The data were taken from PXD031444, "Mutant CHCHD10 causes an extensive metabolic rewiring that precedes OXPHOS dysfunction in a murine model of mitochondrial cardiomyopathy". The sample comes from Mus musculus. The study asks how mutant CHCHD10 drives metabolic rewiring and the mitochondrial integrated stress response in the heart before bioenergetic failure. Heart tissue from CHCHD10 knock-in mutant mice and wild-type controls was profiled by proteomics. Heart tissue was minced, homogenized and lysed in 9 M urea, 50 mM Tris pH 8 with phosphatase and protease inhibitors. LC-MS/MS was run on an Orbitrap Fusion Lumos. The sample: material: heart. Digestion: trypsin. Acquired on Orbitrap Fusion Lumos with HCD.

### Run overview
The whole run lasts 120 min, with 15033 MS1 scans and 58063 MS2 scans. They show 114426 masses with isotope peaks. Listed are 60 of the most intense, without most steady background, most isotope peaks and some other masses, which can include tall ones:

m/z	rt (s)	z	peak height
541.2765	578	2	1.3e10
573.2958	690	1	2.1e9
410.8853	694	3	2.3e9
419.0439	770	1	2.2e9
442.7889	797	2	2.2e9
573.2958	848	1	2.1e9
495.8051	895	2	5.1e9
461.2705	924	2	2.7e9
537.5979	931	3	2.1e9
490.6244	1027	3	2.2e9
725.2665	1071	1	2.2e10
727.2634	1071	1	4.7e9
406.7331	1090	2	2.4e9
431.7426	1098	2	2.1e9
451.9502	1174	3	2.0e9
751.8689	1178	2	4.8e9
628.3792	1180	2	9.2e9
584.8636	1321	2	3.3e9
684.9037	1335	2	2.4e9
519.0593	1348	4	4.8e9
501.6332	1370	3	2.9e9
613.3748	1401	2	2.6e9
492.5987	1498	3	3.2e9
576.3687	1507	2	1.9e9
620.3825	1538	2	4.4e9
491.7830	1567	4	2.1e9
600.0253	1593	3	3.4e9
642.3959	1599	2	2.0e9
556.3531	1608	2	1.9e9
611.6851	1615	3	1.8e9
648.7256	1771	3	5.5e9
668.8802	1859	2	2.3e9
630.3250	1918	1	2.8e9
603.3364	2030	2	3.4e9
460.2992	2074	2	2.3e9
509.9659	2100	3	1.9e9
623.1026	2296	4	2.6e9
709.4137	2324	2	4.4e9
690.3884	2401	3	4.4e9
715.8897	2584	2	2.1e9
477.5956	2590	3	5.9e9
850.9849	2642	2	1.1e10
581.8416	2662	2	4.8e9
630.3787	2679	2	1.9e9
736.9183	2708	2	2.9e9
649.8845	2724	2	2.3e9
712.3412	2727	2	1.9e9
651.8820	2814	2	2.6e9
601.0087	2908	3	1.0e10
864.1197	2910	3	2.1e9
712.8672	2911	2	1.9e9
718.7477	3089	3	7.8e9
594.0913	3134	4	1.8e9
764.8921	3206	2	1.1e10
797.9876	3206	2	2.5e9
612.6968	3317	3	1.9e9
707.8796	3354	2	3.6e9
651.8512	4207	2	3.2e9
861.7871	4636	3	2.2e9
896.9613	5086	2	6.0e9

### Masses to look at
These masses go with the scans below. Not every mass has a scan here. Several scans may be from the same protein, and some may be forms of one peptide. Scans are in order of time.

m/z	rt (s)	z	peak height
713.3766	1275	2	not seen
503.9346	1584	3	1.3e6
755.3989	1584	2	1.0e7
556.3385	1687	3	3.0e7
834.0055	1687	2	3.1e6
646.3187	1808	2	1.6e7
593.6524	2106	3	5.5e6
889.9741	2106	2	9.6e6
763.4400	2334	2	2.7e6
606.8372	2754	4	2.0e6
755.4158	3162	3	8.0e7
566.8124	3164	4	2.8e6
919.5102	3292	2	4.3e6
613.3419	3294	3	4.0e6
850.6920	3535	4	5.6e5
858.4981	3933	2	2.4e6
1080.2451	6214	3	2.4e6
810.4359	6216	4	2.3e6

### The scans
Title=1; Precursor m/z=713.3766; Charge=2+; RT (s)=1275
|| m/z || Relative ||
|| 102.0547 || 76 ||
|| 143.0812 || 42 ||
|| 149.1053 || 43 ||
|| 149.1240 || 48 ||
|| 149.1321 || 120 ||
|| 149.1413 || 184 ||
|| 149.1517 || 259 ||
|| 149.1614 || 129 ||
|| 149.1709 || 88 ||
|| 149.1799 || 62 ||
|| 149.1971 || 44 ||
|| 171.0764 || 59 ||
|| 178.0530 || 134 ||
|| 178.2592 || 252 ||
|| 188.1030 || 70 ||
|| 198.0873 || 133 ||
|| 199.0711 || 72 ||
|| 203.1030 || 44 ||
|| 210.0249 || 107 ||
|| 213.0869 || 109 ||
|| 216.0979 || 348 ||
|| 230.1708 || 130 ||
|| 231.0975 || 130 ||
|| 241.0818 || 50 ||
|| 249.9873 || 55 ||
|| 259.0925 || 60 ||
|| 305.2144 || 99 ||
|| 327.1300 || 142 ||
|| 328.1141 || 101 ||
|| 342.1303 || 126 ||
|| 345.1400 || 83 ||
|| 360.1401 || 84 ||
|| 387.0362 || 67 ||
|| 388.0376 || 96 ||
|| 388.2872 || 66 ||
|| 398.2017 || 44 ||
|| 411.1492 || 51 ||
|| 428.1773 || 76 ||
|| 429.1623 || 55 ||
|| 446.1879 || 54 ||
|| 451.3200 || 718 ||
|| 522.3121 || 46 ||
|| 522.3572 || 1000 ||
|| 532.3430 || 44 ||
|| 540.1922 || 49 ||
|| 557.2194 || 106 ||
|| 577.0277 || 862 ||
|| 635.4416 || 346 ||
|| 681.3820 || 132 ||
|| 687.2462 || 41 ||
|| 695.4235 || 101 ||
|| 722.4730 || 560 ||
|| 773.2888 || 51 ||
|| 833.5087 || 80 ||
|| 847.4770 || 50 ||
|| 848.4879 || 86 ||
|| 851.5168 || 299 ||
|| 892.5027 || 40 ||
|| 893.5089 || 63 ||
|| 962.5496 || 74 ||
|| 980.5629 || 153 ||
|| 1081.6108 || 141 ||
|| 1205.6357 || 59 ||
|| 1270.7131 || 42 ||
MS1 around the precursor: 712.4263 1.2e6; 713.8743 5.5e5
Top candidate: NTETEESLAK(+304.21)
P(correct): 99%
Fragment matches:
- y2, 522.3572
- y1, 451.3200
- y4, 722.4730
- b2, 216.0979
- y3, 635.4416
- y5, 851.5168
- y6, 980.5629
- b3-H2O, 327.1300
- y7, 1081.6108
- b2-H2O, 198.0873
- int. TE, 231.0975
- int. ETE-H2O, 342.1303
- int. TE-H2O, 213.0869
- b5-H2O, 557.2194
- b3-NH3, 328.1141
- intact tag, 305.2144
- int. ETE, 360.1401
- b3, 345.1400
- y5-H2O, 833.5087
- b4-H2O, 428.1773
- immonium E, 102.0547
- y6-H2O, 962.5496
- b2-NH3, 199.0711
- a2, 188.1030
- int. EE, 259.0925
- b4-NH3, 429.1623
- b4, 446.1879
- b7-H2O, 773.2888
- int. EE-H2O, 241.0818
- int. TE-CO, 203.1030
- b6-NH3, 687.2462

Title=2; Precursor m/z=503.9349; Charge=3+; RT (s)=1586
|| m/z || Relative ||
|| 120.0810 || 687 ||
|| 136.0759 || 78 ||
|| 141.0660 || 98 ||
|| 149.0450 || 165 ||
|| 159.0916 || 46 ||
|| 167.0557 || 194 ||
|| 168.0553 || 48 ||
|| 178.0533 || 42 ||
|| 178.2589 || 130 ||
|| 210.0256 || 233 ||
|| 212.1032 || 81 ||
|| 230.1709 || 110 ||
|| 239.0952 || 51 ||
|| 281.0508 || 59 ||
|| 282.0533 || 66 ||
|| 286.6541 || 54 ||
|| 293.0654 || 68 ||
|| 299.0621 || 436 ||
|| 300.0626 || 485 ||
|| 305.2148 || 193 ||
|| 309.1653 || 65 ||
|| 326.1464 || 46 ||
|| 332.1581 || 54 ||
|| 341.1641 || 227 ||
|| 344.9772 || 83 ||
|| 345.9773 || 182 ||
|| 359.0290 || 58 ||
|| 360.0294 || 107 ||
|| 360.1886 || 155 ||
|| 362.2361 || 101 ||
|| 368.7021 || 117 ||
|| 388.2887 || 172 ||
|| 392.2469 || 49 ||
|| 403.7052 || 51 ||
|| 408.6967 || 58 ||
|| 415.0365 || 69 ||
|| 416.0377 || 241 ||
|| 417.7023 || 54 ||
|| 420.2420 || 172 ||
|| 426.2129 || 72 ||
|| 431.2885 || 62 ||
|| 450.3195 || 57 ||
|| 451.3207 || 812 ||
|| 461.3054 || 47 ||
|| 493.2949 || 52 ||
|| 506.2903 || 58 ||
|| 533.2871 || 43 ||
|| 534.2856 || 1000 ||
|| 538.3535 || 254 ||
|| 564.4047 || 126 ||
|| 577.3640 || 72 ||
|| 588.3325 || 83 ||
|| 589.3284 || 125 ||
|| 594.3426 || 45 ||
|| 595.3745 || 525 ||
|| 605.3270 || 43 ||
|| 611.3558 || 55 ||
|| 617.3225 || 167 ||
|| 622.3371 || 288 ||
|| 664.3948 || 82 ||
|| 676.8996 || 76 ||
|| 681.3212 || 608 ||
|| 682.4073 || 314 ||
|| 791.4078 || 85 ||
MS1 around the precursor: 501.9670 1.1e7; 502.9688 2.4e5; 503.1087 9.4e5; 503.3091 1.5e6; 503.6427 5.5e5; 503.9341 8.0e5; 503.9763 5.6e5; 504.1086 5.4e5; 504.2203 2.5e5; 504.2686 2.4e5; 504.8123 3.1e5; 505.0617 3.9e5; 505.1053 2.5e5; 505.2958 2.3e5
Top candidate: (+304.21)-DNM(+15.99)FSGSK(+304.21)
P(correct): 99%
Fragment matches:
- b2, 534.2856
- y1, 451.3207
- immonium F, 120.0810
- b3, 681.3212
- y3, 595.3745
- y4, 682.4073
- y2, 538.3535
- intact tag, 305.2148
- b1, 420.2420
- b3-CH4SO, 617.3225
- y4-H2O, 664.3948
- y3-H2O, 577.3640
- a2, 506.2903
- a1, 392.2469

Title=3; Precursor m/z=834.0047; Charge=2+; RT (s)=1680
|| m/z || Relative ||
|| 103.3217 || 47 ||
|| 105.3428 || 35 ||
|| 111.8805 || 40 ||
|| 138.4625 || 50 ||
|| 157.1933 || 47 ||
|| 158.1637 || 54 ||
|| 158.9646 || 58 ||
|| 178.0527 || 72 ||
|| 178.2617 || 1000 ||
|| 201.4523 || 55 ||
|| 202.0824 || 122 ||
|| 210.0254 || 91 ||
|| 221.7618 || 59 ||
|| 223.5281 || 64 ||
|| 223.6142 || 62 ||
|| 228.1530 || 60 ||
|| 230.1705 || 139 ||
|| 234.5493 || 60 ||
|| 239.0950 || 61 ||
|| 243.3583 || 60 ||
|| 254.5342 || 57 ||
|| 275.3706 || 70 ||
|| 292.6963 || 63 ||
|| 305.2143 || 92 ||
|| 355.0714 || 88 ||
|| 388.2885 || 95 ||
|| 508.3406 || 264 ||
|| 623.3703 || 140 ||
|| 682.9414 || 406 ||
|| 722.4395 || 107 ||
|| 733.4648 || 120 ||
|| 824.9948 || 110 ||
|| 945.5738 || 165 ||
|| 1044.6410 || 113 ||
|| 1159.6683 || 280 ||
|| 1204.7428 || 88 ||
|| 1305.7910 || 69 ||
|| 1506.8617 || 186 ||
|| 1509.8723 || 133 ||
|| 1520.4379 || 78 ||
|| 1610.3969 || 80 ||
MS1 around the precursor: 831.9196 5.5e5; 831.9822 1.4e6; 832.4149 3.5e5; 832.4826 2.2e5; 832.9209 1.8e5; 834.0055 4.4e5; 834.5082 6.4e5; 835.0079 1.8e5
Top candidate: SNTPIK(+304.21)VDGK(+304.21)
P(correct): 99%
Fragment matches:
- y7²⁺, 682.9414
- b8, 1159.6683
- y2, 508.3406
- b6, 945.5738
- y3, 623.3703
- b2, 202.0824
- y8²⁺, 733.4648
- b7, 1044.6410
- prec-H2O²⁺, 824.9948
- y4, 722.4395
- intact tag, 305.2143

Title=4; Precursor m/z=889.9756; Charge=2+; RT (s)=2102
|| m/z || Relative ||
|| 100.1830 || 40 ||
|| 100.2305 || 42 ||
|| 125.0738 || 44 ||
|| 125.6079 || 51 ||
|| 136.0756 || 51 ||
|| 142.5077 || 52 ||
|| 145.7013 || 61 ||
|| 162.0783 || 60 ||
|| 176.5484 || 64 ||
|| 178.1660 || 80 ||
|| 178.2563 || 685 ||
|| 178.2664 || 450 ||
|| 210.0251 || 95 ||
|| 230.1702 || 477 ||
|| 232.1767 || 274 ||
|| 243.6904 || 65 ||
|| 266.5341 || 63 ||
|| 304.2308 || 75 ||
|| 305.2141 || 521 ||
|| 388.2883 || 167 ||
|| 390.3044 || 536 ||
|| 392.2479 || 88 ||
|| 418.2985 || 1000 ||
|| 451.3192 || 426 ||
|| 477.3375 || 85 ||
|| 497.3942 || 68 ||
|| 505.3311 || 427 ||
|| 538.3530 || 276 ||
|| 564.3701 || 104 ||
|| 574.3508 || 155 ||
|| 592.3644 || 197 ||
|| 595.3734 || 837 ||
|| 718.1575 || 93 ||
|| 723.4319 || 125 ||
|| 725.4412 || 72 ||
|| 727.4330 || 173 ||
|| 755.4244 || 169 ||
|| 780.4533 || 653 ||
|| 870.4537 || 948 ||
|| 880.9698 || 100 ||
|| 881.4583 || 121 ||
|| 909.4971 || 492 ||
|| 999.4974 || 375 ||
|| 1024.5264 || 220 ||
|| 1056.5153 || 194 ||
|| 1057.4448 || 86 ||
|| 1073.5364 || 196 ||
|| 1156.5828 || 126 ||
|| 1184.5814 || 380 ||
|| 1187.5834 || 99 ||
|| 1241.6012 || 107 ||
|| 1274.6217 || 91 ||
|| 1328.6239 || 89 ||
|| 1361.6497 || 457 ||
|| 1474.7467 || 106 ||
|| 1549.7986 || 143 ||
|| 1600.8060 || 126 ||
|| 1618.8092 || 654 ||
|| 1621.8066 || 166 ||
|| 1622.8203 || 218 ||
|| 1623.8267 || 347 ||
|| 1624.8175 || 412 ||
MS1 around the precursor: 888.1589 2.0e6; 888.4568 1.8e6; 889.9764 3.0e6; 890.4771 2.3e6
Top candidate: (+304.21)-LSSYDEGQGSK(+304.21)
P(correct): 99%
Fragment matches:
- b1, 418.2985
- b5, 870.4537
- y3, 595.3734
- y5, 780.4533
- a1, 390.3044
- intact tag, 305.2141
- y6, 909.4971
- y10, 1361.6497
- b2, 505.3311
- y1, 451.3192
- b8, 1184.5814
- b6, 999.4974
- y2, 538.3530
- y7, 1024.5264
- b3, 592.3644
- b7, 1056.5153
- a4, 727.4330
- b4, 755.4244
- b3-H2O, 574.3508
- a8, 1156.5828
- y4, 723.4319
- prec-NH3²⁺, 881.4583
- b9, 1241.6012
- a3, 564.3701
- prec-H2O²⁺, 880.9698
- y8, 1187.5834
- y9, 1274.6217
- b10, 1328.6239
- a2, 477.3375
- immonium Y, 136.0756

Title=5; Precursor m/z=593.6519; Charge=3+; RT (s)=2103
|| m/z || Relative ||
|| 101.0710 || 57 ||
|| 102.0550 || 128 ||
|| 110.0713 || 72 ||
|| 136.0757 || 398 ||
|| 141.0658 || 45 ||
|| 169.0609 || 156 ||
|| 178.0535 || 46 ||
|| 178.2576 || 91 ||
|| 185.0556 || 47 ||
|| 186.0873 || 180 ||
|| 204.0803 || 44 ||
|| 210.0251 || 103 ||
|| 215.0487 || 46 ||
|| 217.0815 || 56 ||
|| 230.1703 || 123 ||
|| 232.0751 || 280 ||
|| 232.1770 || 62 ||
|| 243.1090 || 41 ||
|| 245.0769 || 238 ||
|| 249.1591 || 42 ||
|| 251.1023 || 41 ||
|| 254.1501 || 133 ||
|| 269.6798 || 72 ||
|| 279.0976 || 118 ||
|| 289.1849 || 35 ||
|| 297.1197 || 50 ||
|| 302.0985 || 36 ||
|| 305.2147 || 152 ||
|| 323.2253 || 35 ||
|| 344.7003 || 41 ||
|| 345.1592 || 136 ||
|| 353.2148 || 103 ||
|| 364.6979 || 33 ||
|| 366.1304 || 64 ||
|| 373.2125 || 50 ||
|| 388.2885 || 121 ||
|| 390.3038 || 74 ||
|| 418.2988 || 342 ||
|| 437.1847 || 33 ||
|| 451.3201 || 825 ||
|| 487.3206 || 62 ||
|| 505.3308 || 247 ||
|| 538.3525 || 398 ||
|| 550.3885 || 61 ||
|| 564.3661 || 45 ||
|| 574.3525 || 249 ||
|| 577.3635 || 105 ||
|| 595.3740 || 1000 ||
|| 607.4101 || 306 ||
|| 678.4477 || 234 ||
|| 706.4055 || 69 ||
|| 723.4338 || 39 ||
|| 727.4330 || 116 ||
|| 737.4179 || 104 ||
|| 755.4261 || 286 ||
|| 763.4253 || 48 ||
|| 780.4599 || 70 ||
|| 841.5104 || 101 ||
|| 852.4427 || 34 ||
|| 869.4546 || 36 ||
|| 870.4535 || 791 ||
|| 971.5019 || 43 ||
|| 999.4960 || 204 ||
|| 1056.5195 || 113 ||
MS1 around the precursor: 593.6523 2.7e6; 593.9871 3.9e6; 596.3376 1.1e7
The same neutral mass as scan 4, at another charge and at about the same time. Recurring here: scan 4's b5, b6, b7, y1, y2, y3, y4 and y5.
Top candidate: (+304.21)-LSSYDEGQGSK(+304.21)
P(correct): 99%
Fragment matches:
- y3, 595.3740
- y1, 451.3201
- b5, 870.4535
- y2, 538.3525
- immonium Y, 136.0757
- b1, 418.2988
- b4, 755.4261
- b3-H2O, 574.3525
- b2, 505.3308
- int. DE, 245.0769
- b6, 999.4960
- int. GQ, 186.0873
- intact tag, 305.2147
- immonium E, 102.0550
- int. YD, 279.0976
- a4, 727.4330
- b7, 1056.5195
- y3-H2O, 577.3635
- b4-H2O, 737.4179
- y4-H2O²⁺, 353.2148
- a1, 390.3038
- y2²⁺, 269.6798
- y5, 780.4599
- y4-NH3, 706.4055
- int. SYD, 366.1304
- b2-H2O, 487.3206
- immonium Q, 101.0710
- int. DE-CO, 217.0815
- y5-NH3, 763.4253
- a3, 564.3661
- a6, 971.5019
- int. GQG, 243.1090
- int. SY, 251.1023
- y4, 723.4338
- int. DEG, 302.0985
- y3-H2O²⁺, 289.1849
- b5-H2O, 852.4427

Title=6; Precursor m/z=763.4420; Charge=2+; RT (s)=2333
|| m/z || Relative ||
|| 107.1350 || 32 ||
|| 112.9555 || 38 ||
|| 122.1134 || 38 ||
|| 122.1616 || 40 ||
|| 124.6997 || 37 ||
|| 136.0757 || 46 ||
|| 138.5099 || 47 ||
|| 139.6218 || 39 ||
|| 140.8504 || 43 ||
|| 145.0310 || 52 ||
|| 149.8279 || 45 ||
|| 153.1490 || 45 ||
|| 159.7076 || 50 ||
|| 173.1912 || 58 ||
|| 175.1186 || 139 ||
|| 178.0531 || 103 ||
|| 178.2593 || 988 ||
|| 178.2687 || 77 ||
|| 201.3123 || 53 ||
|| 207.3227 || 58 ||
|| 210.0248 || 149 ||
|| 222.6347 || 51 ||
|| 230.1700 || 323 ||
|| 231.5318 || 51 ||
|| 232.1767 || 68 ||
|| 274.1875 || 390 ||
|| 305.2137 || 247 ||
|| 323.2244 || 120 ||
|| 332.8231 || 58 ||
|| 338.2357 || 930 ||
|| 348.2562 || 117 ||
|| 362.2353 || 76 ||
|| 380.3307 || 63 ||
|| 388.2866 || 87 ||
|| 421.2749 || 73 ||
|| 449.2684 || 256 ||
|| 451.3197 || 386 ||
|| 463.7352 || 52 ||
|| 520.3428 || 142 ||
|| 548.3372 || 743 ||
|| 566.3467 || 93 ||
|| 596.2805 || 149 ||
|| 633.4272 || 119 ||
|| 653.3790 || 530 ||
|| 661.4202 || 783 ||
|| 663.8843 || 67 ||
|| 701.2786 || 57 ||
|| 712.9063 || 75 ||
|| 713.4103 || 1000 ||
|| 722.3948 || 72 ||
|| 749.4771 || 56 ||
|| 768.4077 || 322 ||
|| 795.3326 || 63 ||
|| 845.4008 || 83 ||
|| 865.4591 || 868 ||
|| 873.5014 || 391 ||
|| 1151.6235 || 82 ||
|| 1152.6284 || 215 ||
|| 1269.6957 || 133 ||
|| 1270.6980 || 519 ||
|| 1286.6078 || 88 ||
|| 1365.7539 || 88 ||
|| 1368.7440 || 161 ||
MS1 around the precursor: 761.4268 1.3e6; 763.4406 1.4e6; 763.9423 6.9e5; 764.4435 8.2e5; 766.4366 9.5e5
Top candidate: (+304.21)-RSLPDSDK(+304.21)
P(correct): 90%
Fragment matches:
- y5, 865.4591
- y2-H2O, 548.3372
- y3, 653.3790
- b5, 873.5014
- y1, 451.3197
- y4, 768.4077
- intact tag, 305.2137
- y2, 566.3467

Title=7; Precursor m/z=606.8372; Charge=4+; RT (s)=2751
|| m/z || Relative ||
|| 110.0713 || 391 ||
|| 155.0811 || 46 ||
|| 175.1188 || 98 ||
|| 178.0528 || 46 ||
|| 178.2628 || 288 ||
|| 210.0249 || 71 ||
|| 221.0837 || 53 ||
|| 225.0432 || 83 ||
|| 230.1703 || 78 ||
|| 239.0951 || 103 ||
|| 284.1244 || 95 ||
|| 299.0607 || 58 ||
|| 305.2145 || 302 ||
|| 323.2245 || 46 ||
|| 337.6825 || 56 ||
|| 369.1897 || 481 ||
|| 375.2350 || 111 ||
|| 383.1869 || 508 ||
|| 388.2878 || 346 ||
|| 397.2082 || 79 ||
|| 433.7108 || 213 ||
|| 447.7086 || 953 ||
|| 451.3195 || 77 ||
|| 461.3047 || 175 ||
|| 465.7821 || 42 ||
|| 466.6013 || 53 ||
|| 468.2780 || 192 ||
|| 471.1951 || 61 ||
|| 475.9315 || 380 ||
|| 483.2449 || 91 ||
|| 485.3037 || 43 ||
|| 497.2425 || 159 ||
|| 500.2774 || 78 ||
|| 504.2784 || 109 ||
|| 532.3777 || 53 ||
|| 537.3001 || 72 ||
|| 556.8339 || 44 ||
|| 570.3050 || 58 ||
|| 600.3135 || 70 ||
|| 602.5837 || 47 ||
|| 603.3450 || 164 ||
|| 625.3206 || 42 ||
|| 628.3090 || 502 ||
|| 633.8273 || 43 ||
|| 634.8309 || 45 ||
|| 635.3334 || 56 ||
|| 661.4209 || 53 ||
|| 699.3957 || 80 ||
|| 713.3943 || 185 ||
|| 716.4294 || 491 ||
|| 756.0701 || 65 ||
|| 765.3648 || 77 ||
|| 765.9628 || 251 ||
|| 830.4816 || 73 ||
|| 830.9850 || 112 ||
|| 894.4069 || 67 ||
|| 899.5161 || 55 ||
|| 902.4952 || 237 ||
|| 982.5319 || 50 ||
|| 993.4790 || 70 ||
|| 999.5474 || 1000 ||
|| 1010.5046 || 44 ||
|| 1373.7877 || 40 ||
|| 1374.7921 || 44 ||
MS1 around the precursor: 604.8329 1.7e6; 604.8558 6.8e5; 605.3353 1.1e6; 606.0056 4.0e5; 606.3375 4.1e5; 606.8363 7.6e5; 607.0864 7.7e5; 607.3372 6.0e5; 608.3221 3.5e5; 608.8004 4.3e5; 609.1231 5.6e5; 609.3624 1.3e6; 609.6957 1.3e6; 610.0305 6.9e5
Top candidate: (+304.21)-YC(+57.02)HEVK(+304.21)PGEIVEISR
P(correct): 99%
Fragment matches:
- y9, 999.5474
- b4²⁺, 447.7086
- b3²⁺, 383.1869
- b2, 628.3090
- y6, 716.4294
- immonium H, 110.0713
- b6³⁺, 475.9315
- intact tag, 305.2145
- y11²⁺, 765.9628
- y8, 902.4952
- b1, 468.2780
- b6²⁺, 713.3943
- y5, 603.3450
- b5²⁺, 497.2425
- y12²⁺ isotope, 830.9850
- y3, 375.2350
- y4, 504.2784
- y1, 175.1188
- int. PGE, 284.1244
- int. PGEI, 397.2082
- y9²⁺, 500.2774
- b3, 765.3648
- y12²⁺, 830.4816
- b5, 993.4790
- a2, 600.3135
- b4, 894.4069
- b9³⁺, 570.3050
- int. EVK(+304.21), 661.4209
- int. VK(+304.21), 532.3777
- prec-NH3⁴⁺, 602.5837
- int. PG, 155.0811
- int. PGEIVE, 625.3206

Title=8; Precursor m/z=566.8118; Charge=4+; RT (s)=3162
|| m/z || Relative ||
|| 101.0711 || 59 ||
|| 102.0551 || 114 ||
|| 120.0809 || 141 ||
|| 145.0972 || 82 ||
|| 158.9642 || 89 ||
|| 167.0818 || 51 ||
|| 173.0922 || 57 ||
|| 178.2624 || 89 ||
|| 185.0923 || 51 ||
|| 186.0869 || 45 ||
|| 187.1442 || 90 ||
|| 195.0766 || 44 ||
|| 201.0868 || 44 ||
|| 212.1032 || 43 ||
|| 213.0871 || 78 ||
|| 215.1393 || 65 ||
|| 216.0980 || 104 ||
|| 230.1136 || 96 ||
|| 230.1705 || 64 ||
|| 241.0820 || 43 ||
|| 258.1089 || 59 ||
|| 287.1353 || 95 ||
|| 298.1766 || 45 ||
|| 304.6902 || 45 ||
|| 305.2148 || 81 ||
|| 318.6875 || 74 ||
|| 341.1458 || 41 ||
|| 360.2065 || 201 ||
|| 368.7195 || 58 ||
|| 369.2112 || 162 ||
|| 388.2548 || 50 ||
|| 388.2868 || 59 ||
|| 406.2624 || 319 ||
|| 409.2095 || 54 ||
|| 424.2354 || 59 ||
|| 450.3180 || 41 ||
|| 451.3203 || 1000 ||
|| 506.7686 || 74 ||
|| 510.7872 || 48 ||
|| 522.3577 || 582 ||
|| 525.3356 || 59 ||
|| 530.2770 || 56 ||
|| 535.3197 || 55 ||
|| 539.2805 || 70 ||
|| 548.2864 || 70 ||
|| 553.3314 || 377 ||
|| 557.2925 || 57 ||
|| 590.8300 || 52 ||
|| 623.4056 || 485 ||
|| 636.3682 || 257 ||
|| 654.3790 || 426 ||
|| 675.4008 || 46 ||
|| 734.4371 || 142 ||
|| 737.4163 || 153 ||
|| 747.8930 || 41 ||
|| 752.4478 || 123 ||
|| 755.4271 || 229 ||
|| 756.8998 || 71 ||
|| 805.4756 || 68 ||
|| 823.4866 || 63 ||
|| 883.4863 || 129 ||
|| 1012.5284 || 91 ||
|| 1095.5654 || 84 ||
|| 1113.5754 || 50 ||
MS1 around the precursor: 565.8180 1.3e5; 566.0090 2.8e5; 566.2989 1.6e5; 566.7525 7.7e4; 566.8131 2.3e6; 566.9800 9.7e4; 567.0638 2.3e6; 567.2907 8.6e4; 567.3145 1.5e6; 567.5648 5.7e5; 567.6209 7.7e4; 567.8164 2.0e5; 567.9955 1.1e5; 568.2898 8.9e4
Top candidate: (+304.21)-TFTTQETITNAETAK(+304.21)
P(correct): 99%
Fragment matches:
- y1, 451.3203
- y2, 522.3577
- y3, 623.4056
- b3, 654.3790
- b2, 553.3314
- b1, 406.2624
- b3-H2O, 636.3682
- b4, 755.4271
- b4-H2O, 737.4163
- y4-H2O, 734.4371
- immonium F, 120.0809
- b5, 883.4863
- y4, 752.4478
- immonium E, 102.0551
- int. TN, 216.0980
- int. TQ, 230.1136
- int. TNA, 287.1353
- b6, 1012.5284
- int. TI-CO, 187.1442
- b7-H2O, 1095.5654
- int. TA-CO, 145.0972
- intact tag, 305.2148
- y5-H2O, 805.4756
- int. TI, 215.1393
- y5, 823.4866
- a2, 525.3356
- int. QE, 258.1089
- immonium Q, 101.0711
- int. TA, 173.0922
- b2-H2O, 535.3197
- b7, 1113.5754
- y7-H2O²⁺, 510.7872
- int. NA, 186.0869
- int. AE, 201.0868
- int. TQ-H2O, 212.1032

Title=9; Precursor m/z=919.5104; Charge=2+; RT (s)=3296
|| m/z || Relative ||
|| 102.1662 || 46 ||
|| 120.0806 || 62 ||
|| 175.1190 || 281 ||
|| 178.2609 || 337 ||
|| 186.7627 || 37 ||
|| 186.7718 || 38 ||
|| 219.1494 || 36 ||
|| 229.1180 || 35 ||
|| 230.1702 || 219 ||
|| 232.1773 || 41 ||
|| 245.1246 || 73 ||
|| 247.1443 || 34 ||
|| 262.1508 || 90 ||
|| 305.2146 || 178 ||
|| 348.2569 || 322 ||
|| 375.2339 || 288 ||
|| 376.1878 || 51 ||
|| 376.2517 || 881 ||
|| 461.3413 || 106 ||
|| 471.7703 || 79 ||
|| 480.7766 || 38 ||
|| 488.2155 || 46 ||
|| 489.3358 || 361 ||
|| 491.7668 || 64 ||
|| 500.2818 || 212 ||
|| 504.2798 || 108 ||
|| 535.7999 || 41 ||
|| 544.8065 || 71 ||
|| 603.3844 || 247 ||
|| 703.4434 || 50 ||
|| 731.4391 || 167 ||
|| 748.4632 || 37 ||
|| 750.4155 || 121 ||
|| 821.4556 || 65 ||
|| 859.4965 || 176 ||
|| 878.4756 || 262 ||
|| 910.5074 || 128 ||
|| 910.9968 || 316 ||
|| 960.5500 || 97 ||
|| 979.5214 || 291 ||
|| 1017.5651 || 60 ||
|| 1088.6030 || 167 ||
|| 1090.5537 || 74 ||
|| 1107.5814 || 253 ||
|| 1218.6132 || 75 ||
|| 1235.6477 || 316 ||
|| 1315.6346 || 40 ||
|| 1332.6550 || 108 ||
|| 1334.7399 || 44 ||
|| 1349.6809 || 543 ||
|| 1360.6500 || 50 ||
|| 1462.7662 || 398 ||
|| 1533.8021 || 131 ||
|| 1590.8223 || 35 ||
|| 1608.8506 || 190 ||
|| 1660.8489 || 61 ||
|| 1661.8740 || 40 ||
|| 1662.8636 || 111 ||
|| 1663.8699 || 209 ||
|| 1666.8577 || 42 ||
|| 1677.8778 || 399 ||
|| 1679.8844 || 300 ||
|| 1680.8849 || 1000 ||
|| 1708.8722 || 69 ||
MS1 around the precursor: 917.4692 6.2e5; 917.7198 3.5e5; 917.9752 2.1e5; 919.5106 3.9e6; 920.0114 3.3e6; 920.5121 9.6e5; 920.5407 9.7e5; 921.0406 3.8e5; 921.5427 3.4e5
Top candidate: (+304.21)-AINQQTGAFVEISR
P(correct): 99%
Fragment matches:
- b1, 376.2517
- y12, 1349.6809
- y13, 1462.7662
- b2, 489.3358
- a1, 348.2569
- prec-NH3²⁺, 910.9968
- y9, 979.5214
- y3, 375.2339
- y1, 175.1190
- y8, 878.4756
- y10, 1107.5814
- b3, 603.3844
- intact tag, 305.2146
- b5, 859.4965
- b4, 731.4391
- b8, 1088.6030
- prec-H2O²⁺, 910.5074
- y6, 750.4155
- y4, 504.2798
- y12-NH3, 1332.6550
- a2, 461.3413
- b6, 960.5500
- y2, 262.1508
- y11-NH3, 1218.6132
- y10-NH3, 1090.5537
- y2-NH3, 245.1246
- y7, 821.4556
- immonium F, 120.0806
- b7, 1017.5651
- int. FVE, 376.1878
- a4, 703.4434
- b10, 1334.7399
- int. FV-CO, 219.1494
- int. VE, 229.1180
- int. FV, 247.1443

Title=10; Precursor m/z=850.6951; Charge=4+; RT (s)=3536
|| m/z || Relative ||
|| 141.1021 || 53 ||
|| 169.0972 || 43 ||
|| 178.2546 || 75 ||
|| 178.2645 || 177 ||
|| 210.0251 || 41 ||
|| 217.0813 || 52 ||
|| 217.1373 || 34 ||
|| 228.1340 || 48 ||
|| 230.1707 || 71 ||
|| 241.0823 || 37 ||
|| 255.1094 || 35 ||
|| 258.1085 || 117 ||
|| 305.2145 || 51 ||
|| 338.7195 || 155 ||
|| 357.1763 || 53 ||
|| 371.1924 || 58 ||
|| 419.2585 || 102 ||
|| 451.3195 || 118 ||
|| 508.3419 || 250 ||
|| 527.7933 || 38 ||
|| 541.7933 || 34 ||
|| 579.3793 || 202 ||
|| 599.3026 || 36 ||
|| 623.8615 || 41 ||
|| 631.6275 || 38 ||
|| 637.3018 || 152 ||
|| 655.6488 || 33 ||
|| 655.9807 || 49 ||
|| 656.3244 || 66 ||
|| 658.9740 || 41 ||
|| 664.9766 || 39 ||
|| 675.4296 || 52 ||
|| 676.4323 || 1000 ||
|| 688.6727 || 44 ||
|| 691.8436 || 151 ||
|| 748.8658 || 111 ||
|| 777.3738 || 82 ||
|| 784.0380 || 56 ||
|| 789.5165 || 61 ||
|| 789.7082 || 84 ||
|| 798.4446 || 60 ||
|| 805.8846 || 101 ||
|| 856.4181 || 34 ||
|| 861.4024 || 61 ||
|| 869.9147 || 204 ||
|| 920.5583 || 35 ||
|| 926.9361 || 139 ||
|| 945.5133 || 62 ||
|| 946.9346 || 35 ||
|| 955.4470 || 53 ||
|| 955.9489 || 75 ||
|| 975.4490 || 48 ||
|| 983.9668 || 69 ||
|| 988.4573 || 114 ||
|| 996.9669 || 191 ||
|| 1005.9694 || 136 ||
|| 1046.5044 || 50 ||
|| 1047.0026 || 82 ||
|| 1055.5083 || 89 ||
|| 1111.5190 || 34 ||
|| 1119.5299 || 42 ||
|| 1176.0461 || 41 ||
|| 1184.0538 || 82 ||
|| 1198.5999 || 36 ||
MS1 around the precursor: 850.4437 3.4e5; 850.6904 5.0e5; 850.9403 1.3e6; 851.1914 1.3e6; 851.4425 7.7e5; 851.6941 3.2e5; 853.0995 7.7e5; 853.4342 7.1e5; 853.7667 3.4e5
Top candidate: (+304.21)-GGPPGQFHDNANGGQNGTVQEIMIPAGK(+304.21)
P(correct): 99%
Fragment matches:
- y4, 676.4323
- y2, 508.3419
- b15²⁺, 869.9147
- y3, 579.3793
- b18-H2O²⁺, 996.9669
- y4²⁺, 338.7195
- b11²⁺, 691.8436
- b16²⁺, 926.9361
- b18²⁺, 1005.9694
- y1, 451.3195
- int. QE, 258.1085
- b12²⁺, 748.8658
- b2, 419.2585
- b14²⁺, 805.8846
- b19²⁺, 1055.5083
- b21²⁺, 1184.0538
- b19-H2O²⁺ isotope, 1047.0026
- b13²⁺, 777.3738
- b17²⁺ isotope, 955.9489
- b10²⁺, 656.3244
- b7, 945.5133
- y5, 789.5165
- b15-NH3²⁺, 861.4024
- b6, 798.4446
- int. QEI, 371.1924
- b17²⁺, 955.4470
- int. VQE, 357.1763
- int. PA-CO, 141.1021
- intact tag, 305.2145
- b19-H2O²⁺, 1046.5044
- int. VQ, 228.1340
- int. PA, 169.0972
- b20²⁺, 1119.5299
- b9²⁺, 599.3026
- y6, 920.5583
- b17-NH3²⁺, 946.9346
- b8²⁺, 541.7933

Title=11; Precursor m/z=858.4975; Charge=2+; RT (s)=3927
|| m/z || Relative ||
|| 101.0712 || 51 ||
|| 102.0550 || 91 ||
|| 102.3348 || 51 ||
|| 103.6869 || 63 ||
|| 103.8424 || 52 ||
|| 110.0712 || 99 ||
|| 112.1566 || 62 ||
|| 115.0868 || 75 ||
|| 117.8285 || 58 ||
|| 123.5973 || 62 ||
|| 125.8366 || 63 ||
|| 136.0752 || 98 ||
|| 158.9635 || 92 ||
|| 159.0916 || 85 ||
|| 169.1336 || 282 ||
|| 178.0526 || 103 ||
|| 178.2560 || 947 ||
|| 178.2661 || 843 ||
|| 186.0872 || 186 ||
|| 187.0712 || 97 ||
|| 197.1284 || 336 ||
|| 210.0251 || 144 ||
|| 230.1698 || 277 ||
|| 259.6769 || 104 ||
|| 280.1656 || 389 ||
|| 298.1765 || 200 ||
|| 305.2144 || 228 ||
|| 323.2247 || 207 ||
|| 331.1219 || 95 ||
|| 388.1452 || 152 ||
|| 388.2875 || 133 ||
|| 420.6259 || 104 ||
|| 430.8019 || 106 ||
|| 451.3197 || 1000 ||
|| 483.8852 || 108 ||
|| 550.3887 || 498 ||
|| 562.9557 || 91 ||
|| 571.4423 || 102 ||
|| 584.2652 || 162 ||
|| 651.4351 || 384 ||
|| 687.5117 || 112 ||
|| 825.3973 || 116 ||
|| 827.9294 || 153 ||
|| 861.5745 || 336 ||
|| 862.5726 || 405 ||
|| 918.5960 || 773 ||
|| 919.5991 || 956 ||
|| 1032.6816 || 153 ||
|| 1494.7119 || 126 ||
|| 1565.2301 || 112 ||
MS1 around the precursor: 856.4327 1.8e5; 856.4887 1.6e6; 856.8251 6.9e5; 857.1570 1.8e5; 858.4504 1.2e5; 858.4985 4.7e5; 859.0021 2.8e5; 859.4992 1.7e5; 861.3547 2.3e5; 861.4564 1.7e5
Top candidate: no peptide assigned

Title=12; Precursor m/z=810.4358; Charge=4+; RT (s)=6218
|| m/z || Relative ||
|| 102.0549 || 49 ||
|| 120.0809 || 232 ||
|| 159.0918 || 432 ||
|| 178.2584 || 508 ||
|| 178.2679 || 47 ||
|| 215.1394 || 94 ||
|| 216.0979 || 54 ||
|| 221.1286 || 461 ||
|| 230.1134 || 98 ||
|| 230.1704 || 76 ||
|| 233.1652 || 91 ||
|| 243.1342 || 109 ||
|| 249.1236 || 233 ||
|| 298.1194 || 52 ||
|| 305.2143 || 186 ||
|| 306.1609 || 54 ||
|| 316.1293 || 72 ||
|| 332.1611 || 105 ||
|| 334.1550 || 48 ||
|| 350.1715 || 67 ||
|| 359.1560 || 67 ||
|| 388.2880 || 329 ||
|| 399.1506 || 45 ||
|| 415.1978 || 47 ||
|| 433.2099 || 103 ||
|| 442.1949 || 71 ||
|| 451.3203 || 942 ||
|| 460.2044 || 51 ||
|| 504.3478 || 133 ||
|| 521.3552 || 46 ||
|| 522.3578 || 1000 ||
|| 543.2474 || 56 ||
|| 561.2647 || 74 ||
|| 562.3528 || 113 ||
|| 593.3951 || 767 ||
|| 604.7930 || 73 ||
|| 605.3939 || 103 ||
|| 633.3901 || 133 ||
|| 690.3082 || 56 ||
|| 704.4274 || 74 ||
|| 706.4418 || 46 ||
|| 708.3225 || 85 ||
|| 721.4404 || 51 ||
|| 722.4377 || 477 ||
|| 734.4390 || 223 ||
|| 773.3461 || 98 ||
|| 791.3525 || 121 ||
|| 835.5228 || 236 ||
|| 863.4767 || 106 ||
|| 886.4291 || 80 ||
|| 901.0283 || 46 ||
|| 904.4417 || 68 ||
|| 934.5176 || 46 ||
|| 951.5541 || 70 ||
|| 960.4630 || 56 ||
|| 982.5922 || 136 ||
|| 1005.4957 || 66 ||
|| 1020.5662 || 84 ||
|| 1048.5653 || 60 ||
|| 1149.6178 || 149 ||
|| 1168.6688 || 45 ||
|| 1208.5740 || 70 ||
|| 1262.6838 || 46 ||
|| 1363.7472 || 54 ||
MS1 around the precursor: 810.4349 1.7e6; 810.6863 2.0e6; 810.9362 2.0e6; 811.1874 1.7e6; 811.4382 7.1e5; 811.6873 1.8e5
Top candidate: TFTTQETITNAETAK(+304.21)EWFLEAAK(+304.21)
P(correct): 99%
Fragment matches:
- y2, 522.3578
- y1, 451.3203
- y3, 593.3951
- y4, 722.4377
- a2, 221.1286
- immonium W, 159.0918
- y5, 835.5228
- b2, 249.1236
- immonium F, 120.0809
- int. ETAK(+304.21), 734.4390
- intact tag, 305.2143
- y6, 982.5922
- int. AK(+304.21)E, 633.3901
- y2-H2O, 504.3478
- b7-H2O, 791.3525
- int. K(+304.21)E, 562.3528
- int. LE, 243.1342
- b3-H2O, 332.1611
- int. TAK(+304.21), 605.3939
- b4-H2O, 433.2099
- int. TQ, 230.1134
- int. TI, 215.1394
- b6, 708.3225
- y4-H2O, 704.4274
- b5-H2O, 561.2647
- int. EW, 316.1293
- b11, 1208.5740
- y11²⁺, 951.5541
- b8-H2O, 904.4417
- b3, 350.1715
- int. TQE, 359.1560
- b9-H2O, 1005.4957
- b6-H2O, 690.3082
- int. TN, 216.0979
- int. WF-CO, 306.1609
- int. EW-H2O, 298.1194
- int. TTQE, 460.2044
- immonium E, 102.0549
- int. WF, 334.1550
- y10²⁺, 901.0283
- y7, 1168.6688

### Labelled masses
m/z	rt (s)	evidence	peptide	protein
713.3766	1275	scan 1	NTETEESLAK(+304.21)	Guk1
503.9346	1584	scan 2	(+304.21)-DNM(+15.99)FSGSK(+304.21)	Gpi
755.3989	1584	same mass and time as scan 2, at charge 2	(+304.21)-DNM(+15.99)FSGSK(+304.21)	Gpi
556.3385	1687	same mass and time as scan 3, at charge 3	SNTPIK(+304.21)VDGK(+304.21)	Gpi
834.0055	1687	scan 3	SNTPIK(+304.21)VDGK(+304.21)	Gpi
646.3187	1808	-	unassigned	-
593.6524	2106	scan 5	(+304.21)-LSSYDEGQGSK(+304.21)	Higd1a
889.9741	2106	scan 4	(+304.21)-LSSYDEGQGSK(+304.21)	Higd1a
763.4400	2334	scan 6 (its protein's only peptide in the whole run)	(+304.21)-RSLPDSDK(+304.21)	Card11 (rests on one peptide)
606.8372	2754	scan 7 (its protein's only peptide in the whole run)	(+304.21)-YC(+57.02)HEVK(+304.21)PGEIVEISR	Ppat (rests on one peptide)
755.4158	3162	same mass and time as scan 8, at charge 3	(+304.21)-TFTTQETITNAETAK(+304.21)	Gpi
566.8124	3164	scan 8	(+304.21)-TFTTQETITNAETAK(+304.21)	Gpi
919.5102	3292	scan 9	(+304.21)-AINQQTGAFVEISR	Khsrp
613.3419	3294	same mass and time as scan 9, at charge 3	(+304.21)-AINQQTGAFVEISR	Khsrp
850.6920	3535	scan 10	(+304.21)-GGPPGQFHDNANGGQNGTVQEIMIPAGK(+304.21)	Khsrp
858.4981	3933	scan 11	unassigned	-
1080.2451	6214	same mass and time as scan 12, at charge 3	TFTTQETITNAETAK(+304.21)EWFLEAAK(+304.21)	Gpi
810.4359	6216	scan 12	TFTTQETITNAETAK(+304.21)EWFLEAAK(+304.21)	Gpi

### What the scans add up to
- Scans 2, 3, 8 and 12: 4 peptides of Glucose-6-phosphate isomerase (Gpi, P06745). These scans cover residues 82-89, 107-116 and 212-234 of its 558 residues.
- Scans 9 and 10: 2 peptides of Far upstream element-binding protein 2 (Khsrp, Q3U0V1). These scans cover residues 218-245 and 450-463 of its 748 residues.